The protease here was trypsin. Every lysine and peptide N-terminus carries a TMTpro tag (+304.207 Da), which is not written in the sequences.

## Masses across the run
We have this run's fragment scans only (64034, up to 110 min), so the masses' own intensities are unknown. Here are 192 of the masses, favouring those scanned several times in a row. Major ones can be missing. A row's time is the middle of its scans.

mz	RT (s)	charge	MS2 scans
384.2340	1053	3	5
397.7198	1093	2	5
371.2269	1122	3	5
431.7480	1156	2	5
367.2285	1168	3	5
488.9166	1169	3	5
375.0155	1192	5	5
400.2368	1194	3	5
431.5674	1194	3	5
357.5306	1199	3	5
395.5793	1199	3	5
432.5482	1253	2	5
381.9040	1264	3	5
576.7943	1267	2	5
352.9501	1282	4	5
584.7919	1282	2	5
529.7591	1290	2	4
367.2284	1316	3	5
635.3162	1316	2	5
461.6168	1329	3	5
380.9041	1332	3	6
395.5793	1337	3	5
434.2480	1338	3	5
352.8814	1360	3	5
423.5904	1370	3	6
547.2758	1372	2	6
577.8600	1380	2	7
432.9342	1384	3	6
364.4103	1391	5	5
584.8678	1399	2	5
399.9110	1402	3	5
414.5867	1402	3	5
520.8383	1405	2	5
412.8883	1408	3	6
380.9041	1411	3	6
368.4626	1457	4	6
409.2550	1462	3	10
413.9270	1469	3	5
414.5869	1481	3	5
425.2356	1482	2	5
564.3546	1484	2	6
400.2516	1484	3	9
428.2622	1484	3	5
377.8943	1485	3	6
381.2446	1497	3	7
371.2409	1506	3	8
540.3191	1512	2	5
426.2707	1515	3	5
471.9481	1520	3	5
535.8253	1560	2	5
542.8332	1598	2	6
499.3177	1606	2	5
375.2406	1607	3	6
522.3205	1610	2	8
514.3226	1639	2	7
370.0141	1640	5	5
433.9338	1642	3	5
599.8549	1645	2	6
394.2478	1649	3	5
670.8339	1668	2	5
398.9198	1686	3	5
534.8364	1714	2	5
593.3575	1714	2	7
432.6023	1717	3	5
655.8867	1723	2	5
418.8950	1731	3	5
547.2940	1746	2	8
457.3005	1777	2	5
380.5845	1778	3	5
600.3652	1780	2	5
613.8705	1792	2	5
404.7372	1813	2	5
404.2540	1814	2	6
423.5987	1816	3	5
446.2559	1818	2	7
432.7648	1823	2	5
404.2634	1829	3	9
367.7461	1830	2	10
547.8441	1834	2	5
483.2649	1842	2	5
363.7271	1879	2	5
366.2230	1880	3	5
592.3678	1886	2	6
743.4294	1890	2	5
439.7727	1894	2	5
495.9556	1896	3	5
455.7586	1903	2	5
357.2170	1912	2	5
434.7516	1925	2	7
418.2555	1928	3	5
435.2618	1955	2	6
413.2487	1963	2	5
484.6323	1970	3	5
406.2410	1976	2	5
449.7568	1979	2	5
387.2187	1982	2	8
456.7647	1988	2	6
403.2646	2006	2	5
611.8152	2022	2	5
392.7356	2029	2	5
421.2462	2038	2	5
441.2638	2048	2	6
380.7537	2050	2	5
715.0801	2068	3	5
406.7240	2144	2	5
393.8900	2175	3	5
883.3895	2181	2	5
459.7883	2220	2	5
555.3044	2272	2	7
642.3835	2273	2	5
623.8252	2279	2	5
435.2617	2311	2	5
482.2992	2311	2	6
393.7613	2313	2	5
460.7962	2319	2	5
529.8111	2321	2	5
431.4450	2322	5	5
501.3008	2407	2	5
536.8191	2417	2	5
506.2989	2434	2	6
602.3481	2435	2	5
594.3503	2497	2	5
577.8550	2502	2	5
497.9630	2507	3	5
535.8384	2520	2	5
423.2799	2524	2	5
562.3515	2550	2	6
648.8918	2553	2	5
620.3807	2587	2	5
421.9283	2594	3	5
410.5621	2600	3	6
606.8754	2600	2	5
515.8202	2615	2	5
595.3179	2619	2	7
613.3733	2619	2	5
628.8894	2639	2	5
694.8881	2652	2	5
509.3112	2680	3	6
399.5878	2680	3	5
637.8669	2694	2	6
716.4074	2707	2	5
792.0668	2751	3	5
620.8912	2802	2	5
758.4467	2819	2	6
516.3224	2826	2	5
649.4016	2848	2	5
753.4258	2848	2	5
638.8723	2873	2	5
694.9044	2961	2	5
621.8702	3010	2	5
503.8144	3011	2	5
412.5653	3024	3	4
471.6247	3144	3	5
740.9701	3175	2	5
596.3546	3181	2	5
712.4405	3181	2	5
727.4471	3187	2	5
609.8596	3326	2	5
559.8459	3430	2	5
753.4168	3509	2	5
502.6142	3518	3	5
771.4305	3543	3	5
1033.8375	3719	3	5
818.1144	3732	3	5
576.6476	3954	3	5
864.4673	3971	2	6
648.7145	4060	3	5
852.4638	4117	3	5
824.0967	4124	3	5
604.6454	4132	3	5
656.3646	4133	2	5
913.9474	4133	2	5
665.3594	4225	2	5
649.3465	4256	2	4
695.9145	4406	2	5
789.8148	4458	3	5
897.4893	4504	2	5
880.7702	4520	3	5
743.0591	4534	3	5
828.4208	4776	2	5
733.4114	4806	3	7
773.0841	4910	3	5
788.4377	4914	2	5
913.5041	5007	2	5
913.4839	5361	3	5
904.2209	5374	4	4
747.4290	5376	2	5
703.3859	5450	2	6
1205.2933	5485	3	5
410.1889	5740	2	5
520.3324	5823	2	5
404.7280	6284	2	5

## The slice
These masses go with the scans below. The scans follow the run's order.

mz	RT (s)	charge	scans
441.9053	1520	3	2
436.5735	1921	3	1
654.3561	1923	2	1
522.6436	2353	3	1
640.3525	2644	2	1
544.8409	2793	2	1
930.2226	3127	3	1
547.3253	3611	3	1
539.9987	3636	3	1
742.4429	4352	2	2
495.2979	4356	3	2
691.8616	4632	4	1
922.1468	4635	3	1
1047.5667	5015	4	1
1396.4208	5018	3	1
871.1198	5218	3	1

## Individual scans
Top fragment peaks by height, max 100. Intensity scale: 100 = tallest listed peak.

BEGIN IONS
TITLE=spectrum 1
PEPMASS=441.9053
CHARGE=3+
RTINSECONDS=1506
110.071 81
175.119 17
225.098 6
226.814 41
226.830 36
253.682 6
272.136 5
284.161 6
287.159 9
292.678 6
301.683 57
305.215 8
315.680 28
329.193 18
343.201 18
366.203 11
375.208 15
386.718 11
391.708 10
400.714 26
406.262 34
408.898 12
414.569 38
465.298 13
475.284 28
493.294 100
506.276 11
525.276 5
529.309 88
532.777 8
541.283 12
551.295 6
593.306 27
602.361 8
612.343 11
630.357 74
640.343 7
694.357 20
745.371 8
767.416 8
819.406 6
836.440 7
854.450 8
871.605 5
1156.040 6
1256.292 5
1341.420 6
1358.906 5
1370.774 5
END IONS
Best hit: TSHTSIM[Oxidation]AR
Probability: 0.99
Assigned peaks:
- b2, 493.294
- y5-64, 529.309
- Imm-H, 110.071
- b3, 630.357
- b1, 406.262
- b3^2+, 315.680
- b2-18, 475.284
- y5, 593.306
- b5-18^2+, 400.714
- y6, 694.357
- y3-64, 329.193
- y1, 175.119
- a2, 465.298
- y4, 506.276
- b3-18, 612.343
- b4^2+, 366.203
- y7-64, 767.416
- tag ion, 305.215
- y8-64, 854.450
- a3, 602.361
- int(SH), 225.098

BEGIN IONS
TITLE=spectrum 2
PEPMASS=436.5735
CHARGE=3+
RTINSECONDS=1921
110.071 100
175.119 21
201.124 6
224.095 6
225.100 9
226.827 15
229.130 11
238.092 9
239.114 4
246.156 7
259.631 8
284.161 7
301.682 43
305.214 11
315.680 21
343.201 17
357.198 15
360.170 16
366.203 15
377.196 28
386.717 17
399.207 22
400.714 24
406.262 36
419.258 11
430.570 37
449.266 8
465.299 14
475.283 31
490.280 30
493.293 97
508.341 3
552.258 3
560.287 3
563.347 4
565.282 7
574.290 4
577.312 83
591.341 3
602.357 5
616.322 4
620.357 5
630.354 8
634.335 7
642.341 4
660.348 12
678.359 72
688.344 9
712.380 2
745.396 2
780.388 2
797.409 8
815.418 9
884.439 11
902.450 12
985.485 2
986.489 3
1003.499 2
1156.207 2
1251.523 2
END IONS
Relative to scan 1, the neutral mass is about 16.00 Da lighter. The peaks in common include that scan's b1, b2, b3, b3^2+, b4^2+ and y1. Shifted by that mass: that scan's y4 to 490.280, y5 to 577.312, y6 to 678.359.
Best hit: TSHTSIMAR
Probability: 0.99
Assigned peaks:
- Imm-H, 110.071
- b2, 493.293
- y5, 577.312
- y6, 678.359
- prec-18^3+, 430.570
- b1, 406.262
- b2-18, 475.283
- y4, 490.280
- y3, 377.196
- b5-18^2+, 400.714
- y7-18^2+, 399.207
- b3^2+, 315.680
- y1, 175.119
- y3-17, 360.170
- b4-18^2+, 357.198
- b4^2+, 366.203
- a2, 465.299
- y6-18, 660.348
- y8, 902.450
- tag ion, 305.214
- y2-17, 229.130
- y8-18, 884.439
- y7, 815.418
- b3, 630.354
- y7-18, 797.409
- y2, 246.156
- int(SI), 201.124
- a3, 602.357
- int(HT), 239.114
- y5-17, 560.287

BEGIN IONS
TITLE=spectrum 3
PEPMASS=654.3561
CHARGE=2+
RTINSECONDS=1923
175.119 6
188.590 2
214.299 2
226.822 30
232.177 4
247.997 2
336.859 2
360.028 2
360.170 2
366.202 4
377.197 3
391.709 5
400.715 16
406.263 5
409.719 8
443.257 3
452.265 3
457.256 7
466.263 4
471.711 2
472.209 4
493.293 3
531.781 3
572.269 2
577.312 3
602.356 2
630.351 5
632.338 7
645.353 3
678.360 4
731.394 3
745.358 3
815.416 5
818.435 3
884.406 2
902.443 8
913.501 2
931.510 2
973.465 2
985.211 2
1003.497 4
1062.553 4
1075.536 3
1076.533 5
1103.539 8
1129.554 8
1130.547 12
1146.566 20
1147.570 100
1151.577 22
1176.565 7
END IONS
The same neutral mass as scan 2, at another charge and at about the same time. Shared peaks include that scan's b3, b4^2+, y1, y3, y5, y6, y7 and y8.
Best hit: TSHTSIMAR
Probability: 0.99
Assigned peaks:
- b5-18^2+, 400.715
- b5^2+, 409.719
- y8, 902.443
- b6-18^2+, 457.256
- y1, 175.119
- y7, 815.416
- b3, 630.351
- b1, 406.263
- y6, 678.360
- b7, 1062.553
- b4^2+, 366.202
- b6^2+, 466.263
- b5, 818.435
- prec-18^2+, 645.353
- y5, 577.312
- b2, 493.293
- b7^2+, 531.781
- b4, 731.394
- y3, 377.197
- b6, 931.510
- a3, 602.356
- y3-17, 360.170
- b6-18, 913.501

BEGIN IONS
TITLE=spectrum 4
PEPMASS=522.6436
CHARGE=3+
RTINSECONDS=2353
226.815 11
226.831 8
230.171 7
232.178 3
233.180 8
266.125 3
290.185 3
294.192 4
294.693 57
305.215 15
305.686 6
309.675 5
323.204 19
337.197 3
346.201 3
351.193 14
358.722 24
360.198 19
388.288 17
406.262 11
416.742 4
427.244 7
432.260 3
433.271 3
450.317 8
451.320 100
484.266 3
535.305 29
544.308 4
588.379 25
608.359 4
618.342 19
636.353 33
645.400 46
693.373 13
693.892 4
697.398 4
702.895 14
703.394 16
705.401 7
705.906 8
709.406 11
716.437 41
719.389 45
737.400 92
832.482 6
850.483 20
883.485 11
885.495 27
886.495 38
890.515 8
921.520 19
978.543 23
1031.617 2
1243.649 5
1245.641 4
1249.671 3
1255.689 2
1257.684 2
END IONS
Best hit: TETTIAGHK
Probability: 0.99
Assigned peaks:
- y1, 451.320
- b4, 737.400
- y2^2+, 294.693
- y3, 645.400
- b4-18, 719.389
- y4, 716.437
- b3, 636.353
- b2, 535.305
- y2, 588.379
- y4^2+, 358.722
- b7, 978.543
- b5, 850.483
- b6, 921.520
- y3^2+, 323.204
- b3-18, 618.342
- tag ion, 305.215
- b1, 406.262
- a4, 709.406
- a3, 608.359
- int(AGH), 266.125
- y7, 1031.617

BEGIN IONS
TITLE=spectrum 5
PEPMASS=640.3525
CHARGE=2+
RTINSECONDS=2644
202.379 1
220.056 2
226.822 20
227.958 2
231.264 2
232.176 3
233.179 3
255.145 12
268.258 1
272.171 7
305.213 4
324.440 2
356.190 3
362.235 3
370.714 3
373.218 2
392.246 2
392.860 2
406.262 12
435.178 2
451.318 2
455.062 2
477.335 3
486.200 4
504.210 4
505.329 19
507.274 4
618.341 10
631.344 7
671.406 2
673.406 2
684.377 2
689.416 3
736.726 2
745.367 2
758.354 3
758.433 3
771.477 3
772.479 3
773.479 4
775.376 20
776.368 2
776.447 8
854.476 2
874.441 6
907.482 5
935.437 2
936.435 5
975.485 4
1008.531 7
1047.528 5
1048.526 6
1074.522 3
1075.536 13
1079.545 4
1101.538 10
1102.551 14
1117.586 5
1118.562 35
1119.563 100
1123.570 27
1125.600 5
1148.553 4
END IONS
Best hit: TVPSSMTPR
Probability: 0.99
Assigned peaks:
- y7, 775.376
- b2, 505.329
- y2-17, 255.145
- b1, 406.262
- b5, 776.447
- y2, 272.171
- prec-18^2+, 631.344
- b7, 1008.531
- y8, 874.441
- b6, 907.482
- int(PSSMT), 504.210
- tag ion, 305.213
- b4, 689.416
- a2, 477.335
- y3-17, 356.190
- b5-18, 758.433
- y7-17, 758.354
- b4-18, 671.406
- y3, 373.218

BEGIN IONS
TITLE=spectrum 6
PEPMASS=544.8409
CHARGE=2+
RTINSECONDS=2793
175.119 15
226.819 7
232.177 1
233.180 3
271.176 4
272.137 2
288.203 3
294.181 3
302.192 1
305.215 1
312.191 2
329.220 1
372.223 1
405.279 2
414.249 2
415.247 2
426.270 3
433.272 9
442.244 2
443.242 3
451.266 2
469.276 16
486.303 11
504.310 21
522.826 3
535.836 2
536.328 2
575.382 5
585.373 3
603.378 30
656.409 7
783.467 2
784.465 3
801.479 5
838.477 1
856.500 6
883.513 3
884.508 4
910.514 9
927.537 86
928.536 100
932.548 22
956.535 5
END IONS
Best hit: QAVPTLR
Probability: 0.99
Assigned peaks:
- b3, 603.378
- b2, 504.310
- y4-17, 469.276
- y1, 175.119
- y4, 486.303
- b1, 433.272
- y6, 656.409
- b5, 801.479
- a3, 575.382
- y2-17, 271.176
- int(PTL-18), 294.181
- y5, 585.373
- y2, 288.203
- b5-18, 783.467
- a1, 405.279
- prec-18^2+, 535.836
- prec-17^2+, 536.328
- int(PTL), 312.191
- tag ion, 305.215
- y3-17, 372.223

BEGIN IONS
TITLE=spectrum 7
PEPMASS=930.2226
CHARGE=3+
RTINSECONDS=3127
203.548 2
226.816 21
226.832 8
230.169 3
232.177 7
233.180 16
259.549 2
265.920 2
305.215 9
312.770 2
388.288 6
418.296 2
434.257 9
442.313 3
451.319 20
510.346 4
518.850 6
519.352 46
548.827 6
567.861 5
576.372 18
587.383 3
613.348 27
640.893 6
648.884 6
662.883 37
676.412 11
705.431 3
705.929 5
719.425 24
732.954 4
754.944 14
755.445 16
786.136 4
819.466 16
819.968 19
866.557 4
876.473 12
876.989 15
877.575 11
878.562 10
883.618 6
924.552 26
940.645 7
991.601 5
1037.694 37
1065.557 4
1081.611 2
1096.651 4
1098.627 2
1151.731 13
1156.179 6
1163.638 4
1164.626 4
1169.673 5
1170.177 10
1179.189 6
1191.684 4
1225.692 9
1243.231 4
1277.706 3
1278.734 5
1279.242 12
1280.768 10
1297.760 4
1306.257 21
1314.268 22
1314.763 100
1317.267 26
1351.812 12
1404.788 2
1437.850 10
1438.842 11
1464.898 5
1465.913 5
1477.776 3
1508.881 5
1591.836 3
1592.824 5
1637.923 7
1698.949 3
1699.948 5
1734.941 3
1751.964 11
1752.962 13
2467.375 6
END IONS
Best hit: EKTEEVIAENPGKK
Probability: 0.99
Assigned peaks:
- y4^2+, 519.352
- b6^2+, 662.883
- y4, 1037.694
- b5^2+, 613.348
- prec-17^3+, 924.552
- b7^2+, 719.425
- y1, 451.319
- b9^2+ M+1, 819.968
- y5^2+, 576.372
- b8^2+ M+1, 755.445
- b9^2+, 819.466
- b8^2+, 754.944
- b10 M+1, 1752.962
- y5, 1151.731
- y7, 1351.812
- b7 M+1, 1438.842
- y7^2+, 676.412
- b10, 1751.964
- b13^2+ M+1, 1170.177
- b7, 1437.850
- y6, 1280.768
- tag ion, 305.215
- b1, 434.257
- b5, 1225.692
- y3, 940.645
- b9, 1637.923
- b4^2+, 548.827
- y6^2+, 640.893
- y2, 883.618
- b8, 1508.881
- b13^2+, 1169.673
- y8 M+1, 1465.913
- y5-17^2+, 567.861
- y8, 1464.898
- b2, 866.557
- b4, 1096.651
- y8^2+, 732.954
- int(PGK), 587.383
- y2^2+, 442.313
- b10-17, 1734.941

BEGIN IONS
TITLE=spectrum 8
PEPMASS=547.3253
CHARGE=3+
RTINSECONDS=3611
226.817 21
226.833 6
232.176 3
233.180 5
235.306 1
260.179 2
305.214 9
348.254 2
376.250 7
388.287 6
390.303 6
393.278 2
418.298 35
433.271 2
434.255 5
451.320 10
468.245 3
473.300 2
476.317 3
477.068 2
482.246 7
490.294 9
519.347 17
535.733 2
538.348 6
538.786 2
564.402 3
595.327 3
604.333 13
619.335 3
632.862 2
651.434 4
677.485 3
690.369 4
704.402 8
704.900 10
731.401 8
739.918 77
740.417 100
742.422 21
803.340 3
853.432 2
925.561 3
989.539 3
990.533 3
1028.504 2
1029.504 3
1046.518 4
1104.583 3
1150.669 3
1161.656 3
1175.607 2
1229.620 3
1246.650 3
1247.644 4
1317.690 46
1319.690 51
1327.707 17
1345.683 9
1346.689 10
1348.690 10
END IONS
Best hit: ANPQPELLK and a sodium ion in place of a proton (+21.982 Da), position not fixed by the fragments
Probability: 0.40
Close rivals: something unlisted - 0.60
Assigned peaks:
- y1, 451.320
- b2, 490.294
- tag ion, 305.214
- b1, 376.250
- y5, 925.561
- y7, 1150.669
- y3, 677.485
- y2, 564.402
- y8^2+, 632.862
- a1, 348.254

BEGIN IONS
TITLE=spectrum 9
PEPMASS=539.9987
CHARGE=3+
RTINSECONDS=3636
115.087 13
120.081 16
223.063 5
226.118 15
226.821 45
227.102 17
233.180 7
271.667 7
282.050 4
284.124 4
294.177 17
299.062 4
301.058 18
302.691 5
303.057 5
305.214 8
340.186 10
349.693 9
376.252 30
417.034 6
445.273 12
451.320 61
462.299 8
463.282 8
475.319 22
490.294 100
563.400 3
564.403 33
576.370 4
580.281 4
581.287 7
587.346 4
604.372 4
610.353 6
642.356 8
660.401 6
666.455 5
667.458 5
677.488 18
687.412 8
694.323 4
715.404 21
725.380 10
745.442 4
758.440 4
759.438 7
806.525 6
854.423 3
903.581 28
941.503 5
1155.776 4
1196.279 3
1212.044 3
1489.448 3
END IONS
Best hit: ANPQPELLK
Probability: 0.99
Assigned peaks:
- b2, 490.294
- y1, 451.320
- y2, 564.403
- b1, 376.252
- y5, 903.581
- b4, 715.404
- y3, 677.488
- int(PE), 227.102
- int(PQ), 226.118
- int(PEL), 340.186
- a2, 462.299
- tag ion, 305.214
- a4, 687.412
- y4, 806.525
- b6, 941.503
- b3, 587.346

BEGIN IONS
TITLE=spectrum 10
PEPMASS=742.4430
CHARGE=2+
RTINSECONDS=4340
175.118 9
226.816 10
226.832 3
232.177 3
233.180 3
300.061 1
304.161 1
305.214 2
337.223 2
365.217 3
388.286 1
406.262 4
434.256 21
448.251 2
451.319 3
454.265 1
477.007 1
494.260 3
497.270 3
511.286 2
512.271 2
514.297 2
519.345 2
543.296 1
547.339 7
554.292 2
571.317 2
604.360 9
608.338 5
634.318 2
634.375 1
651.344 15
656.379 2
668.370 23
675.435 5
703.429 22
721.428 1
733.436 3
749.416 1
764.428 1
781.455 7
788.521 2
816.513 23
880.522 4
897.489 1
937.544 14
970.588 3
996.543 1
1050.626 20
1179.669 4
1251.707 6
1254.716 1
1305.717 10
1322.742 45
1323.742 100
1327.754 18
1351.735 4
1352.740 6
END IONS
Best hit: EIGVIPGPLER
Probability: 0.99
Assigned peaks:
- y6, 668.370
- b5, 816.513
- b4, 703.429
- b1, 434.256
- y10, 1050.626
- y6-17, 651.344
- y9, 937.544
- y1, 175.118
- b3, 604.360
- y7, 781.455
- b2, 547.339
- a4, 675.435
- y8, 880.522
- a1, 406.262
- int(PGPLE), 494.260
- prec-18^2+, 733.436
- int(IPGP), 365.217
- b7, 970.588
- y4-17, 497.270
- tag ion, 305.214
- a5, 788.521
- y4, 514.297
- a2, 519.345
- y5, 571.317
- y5-17, 554.292
- y7-17, 764.428
- y2, 304.161

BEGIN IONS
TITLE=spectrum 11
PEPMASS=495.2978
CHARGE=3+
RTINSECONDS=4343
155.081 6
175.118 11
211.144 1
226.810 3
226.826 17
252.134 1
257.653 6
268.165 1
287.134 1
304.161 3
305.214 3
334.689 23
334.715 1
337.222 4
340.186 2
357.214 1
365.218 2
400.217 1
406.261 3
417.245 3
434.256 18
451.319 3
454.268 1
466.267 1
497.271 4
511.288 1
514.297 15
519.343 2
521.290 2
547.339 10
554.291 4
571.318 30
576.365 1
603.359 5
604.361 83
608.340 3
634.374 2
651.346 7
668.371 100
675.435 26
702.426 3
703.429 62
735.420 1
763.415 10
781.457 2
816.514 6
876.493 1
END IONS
The same neutral mass as scan 10, at another charge and at about the same time. The peaks in common include scan 10's b4, b5, y1, y2, y4, y5, y6 and y7.
Best hit: EIGVIPGPLER
Probability: 0.99
Assigned peaks:
- y6, 668.371
- b3, 604.361
- b4, 703.429
- y5, 571.318
- a4, 675.435
- y6^2+, 334.689
- b1, 434.256
- y4, 514.297
- y1, 175.118
- b2, 547.339
- y6-17, 651.346
- y4^2+, 257.653
- b5, 816.514
- int(PG), 155.081
- y4-17, 497.271
- y5-17, 554.291
- tag ion, 305.214
- a1, 406.261
- y3, 417.245
- y2, 304.161
- y7, 781.457
- int(IPGP), 365.218
- a2, 519.343
- int(PLE), 340.186
- y2-17, 287.134
- int(PGP), 252.134
- a3, 576.365
- y3-17, 400.217
- int(IP), 211.144
- int(IPG), 268.165

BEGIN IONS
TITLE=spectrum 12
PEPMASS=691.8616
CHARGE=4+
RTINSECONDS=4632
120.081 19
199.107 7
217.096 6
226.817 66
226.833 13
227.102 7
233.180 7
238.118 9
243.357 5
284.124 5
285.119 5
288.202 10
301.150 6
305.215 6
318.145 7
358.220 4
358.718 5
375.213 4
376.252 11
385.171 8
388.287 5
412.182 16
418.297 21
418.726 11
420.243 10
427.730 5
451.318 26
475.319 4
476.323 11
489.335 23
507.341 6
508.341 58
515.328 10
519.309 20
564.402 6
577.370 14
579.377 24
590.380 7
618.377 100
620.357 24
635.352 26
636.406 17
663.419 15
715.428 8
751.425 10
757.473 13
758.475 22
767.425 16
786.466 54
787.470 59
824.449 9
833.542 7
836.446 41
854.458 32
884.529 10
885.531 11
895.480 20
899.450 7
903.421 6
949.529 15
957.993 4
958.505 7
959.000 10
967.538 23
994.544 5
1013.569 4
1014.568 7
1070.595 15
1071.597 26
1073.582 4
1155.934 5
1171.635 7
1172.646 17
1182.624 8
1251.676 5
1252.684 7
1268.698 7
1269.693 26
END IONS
Best hit: DVTFSLPEGQTSGFVGSN[Deamidated]GAGK
Probability: 0.98
Assigned peaks:
- y2, 508.341
- b5-18, 836.446
- b5, 854.458
- y1, 451.318
- y3, 579.377
- b3, 620.357
- b6, 967.538
- y7, 895.480
- b2, 519.309
- Imm-F, 120.081
- b4, 767.425
- int(PEGQ), 412.182
- b6-18, 949.529
- b1, 420.243
- y5, 751.425
- y16^2+, 899.450
- tag ion, 305.215
- int(PEG), 284.124
- y8, 994.544

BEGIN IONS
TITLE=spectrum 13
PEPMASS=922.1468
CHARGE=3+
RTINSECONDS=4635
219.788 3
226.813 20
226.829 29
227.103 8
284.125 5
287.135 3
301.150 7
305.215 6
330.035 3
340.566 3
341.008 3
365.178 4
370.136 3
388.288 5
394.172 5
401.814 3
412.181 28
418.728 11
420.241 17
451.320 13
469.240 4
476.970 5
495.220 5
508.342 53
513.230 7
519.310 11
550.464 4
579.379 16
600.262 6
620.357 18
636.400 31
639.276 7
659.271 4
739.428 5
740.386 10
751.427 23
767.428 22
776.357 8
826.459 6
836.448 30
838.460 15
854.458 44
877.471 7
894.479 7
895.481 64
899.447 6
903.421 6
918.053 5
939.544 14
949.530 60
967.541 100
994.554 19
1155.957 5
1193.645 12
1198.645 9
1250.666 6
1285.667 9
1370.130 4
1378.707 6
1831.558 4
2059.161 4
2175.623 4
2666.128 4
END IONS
Same neutral mass as scan 12, in a different charge state and at about the same time. Recurring here: that scan's b6, y1, y2, y3, y5, y7, y8 and y16^2+.
Best hit: DVTFSLPEGQTSGFVGSN[Deamidated]GAGK
Probability: 0.99
Assigned peaks:
- b6, 967.541
- y7, 895.481
- b6-18, 949.530
- y2, 508.342
- b5, 854.458
- y4, 636.400
- b5-18, 836.448
- int(PEGQ), 412.181
- y5, 751.427
- b4, 767.428
- y8, 994.554
- b3, 620.357
- b1, 420.241
- y3, 579.379
- y6, 838.460
- a6, 939.544
- y1, 451.320
- b8, 1193.645
- b2, 519.310
- y10, 1198.645
- y11, 1285.667
- int(PE), 227.103
- y7-18, 877.471
- int(PEGQT), 513.230
- y16^2+, 899.447
- int(PEGQTS), 600.262
- b9, 1250.666
- tag ion, 305.215
- b10, 1378.707
- a5, 826.459
- a4, 739.428
- int(PEG), 284.125
- int(GQT), 287.135

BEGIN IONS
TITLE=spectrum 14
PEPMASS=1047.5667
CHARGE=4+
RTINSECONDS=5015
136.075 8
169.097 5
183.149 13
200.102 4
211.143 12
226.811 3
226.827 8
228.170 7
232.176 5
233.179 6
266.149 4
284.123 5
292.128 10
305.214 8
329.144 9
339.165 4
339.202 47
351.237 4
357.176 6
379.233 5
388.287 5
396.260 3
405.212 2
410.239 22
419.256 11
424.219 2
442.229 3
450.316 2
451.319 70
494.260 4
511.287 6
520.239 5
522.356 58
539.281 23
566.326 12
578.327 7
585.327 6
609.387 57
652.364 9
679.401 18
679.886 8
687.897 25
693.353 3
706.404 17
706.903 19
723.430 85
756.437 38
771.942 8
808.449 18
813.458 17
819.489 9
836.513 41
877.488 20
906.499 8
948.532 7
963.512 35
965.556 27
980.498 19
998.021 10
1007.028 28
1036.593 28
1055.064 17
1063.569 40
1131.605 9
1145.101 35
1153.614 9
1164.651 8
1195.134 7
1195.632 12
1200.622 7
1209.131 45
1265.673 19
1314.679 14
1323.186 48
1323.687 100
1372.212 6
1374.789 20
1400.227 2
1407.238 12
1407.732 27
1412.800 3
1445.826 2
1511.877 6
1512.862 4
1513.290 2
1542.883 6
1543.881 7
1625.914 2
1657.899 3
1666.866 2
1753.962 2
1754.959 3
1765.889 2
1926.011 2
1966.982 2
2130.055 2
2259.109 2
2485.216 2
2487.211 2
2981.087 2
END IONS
Best hit: NFIEGDKVNQGDSLYQIDPAPLQAELNSAK
Probability: 0.99
Assigned peaks:
- b18^2+ M+1, 1323.687
- y4, 723.430
- y1, 451.319
- y2, 522.356
- y3, 609.387
- b18^2+, 1323.186
- int(PLQ), 339.202
- b16^2+, 1209.131
- y5, 836.513
- b14^2+, 1063.569
- b8^2+, 756.437
- b12^2+, 963.512
- b15^2+, 1145.101
- b13^2+, 1007.028
- y7, 1036.593
- y6, 965.556
- b20^2+ M+1, 1407.732
- y10^2+, 687.897
- int(PLQAE), 539.281
- int(APLQ), 410.239
- b10^2+, 877.488
- y10, 1374.789
- b7^2+, 706.903
- b17^2+, 1265.673
- b6, 980.498
- b4, 808.449
- b9^2+, 813.458
- y4-17, 706.404
- b14-17^2+, 1055.064
- b18-17^2+, 1314.679
- int(PL-28), 183.149
- b2, 566.326
- b20^2+, 1407.238
- int(PL), 211.143
- b1, 419.256
- int(YQ), 292.128
- b13-18^2+, 998.021
- int(QAE), 329.144
- int(PLQAEL), 652.364
- y5-17, 819.489
- y12^2+, 771.942
- y8, 1164.651
- Imm-Y, 136.075
- tag ion, 305.214
- y6-17, 948.532
- b16-17^2+, 1200.622
- int(PAPLQA), 578.327
- y12 M+1, 1543.881
- int(QID), 357.176
- y12, 1542.883
- b8, 1511.877
- int(DPA), 284.123
- int(PAPL), 379.233
- int(PA), 169.097
- int(YQID), 520.239
- int(QA), 200.102
- int(PAP), 266.149
- b7, 1412.800
- int(LQAE), 442.229
- b10 M+1, 1754.959
- y13, 1657.899
- int(LYQ), 405.212
- b12, 1926.011
- b9, 1625.914
- y11, 1445.826
- b10, 1753.962

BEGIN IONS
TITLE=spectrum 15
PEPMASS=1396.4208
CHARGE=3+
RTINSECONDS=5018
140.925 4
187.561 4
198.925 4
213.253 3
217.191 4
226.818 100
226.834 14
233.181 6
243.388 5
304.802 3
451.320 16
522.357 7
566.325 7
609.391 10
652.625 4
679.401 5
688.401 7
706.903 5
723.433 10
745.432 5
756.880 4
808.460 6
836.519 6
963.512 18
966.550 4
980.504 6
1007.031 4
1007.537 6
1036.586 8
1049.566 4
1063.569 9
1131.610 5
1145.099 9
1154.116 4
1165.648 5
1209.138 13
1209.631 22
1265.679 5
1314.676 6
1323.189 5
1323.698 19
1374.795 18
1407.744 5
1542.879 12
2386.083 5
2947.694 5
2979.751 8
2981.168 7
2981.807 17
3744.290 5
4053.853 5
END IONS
The same neutral mass as scan 14, in a different charge state and at about the same time. Recurring here: scan 14's y1, y2, y3, y4, y5, y7, y10 and y12.
Best hit: NFIEGDKVNQGDSLYQIDPAPLQAELNSAK
Probability: 0.99
Assigned peaks:
- b16^2+ M+1, 1209.631
- b12^2+, 963.512
- y10, 1374.795
- y1, 451.320
- b16^2+, 1209.138
- y12, 1542.879
- y3, 609.391
- y4, 723.433
- b15^2+, 1145.099
- b14^2+, 1063.569
- y7, 1036.586
- b2, 566.325
- y2, 522.357
- b13^2+ M+1, 1007.537
- b4, 808.460
- b6, 980.504
- y5, 836.519
- b18-17^2+, 1314.676
- y18^2+, 1131.610
- b18^2+, 1323.189
- b3, 679.401
- b7^2+, 706.903
- b17^2+, 1265.679
- b13^2+, 1007.031

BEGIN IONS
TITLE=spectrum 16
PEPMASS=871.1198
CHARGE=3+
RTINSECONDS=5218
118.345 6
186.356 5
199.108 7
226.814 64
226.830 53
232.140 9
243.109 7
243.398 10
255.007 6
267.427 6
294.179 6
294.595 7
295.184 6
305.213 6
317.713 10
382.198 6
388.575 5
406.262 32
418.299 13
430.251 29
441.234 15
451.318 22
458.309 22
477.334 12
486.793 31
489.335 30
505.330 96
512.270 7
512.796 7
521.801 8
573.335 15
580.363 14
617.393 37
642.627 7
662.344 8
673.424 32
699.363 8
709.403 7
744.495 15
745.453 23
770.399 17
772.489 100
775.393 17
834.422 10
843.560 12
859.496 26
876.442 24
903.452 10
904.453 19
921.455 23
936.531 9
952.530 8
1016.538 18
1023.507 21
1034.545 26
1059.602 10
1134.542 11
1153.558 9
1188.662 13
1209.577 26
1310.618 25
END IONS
Best hit: LAQQNLSEITGEFTSDDLLGR
Probability: 0.99
Assigned peaks:
- b3, 617.393
- b2, 489.335
- b5, 859.496
- y11, 1209.577
- y12, 1310.618
- y8, 876.442
- b4, 745.453
- y4, 458.309
- y9, 1023.507
- y7, 775.393
- y5, 573.335
- b1, 418.299
- b8, 1188.662
- y10-18, 1134.542
- b7, 1059.602
- y2, 232.140
- tag ion, 305.213

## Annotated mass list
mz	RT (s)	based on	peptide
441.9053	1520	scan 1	TSHTSIM[Oxidation]AR
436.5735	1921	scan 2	TSHTSIMAR
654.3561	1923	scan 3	TSHTSIMAR
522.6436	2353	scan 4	TETTIAGHK
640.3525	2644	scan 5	TVPSSMTPR
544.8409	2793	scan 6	QAVPTLR
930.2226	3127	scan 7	EKTEEVIAENPGKK
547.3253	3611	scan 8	ANPQPELLK with a sodium ion in place of a proton (+21.982 Da) (unlocalised) (only a guess)
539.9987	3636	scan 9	ANPQPELLK
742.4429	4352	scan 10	EIGVIPGPLER
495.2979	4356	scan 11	EIGVIPGPLER
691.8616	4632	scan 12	DVTFSLPEGQTSGFVGSN[Deamidated]GAGK
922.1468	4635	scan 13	DVTFSLPEGQTSGFVGSN[Deamidated]GAGK
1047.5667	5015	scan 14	NFIEGDKVNQGDSLYQIDPAPLQAELNSAK
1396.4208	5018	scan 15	NFIEGDKVNQGDSLYQIDPAPLQAELNSAK
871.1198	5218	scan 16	LAQQNLSEITGEFTSDDLLGR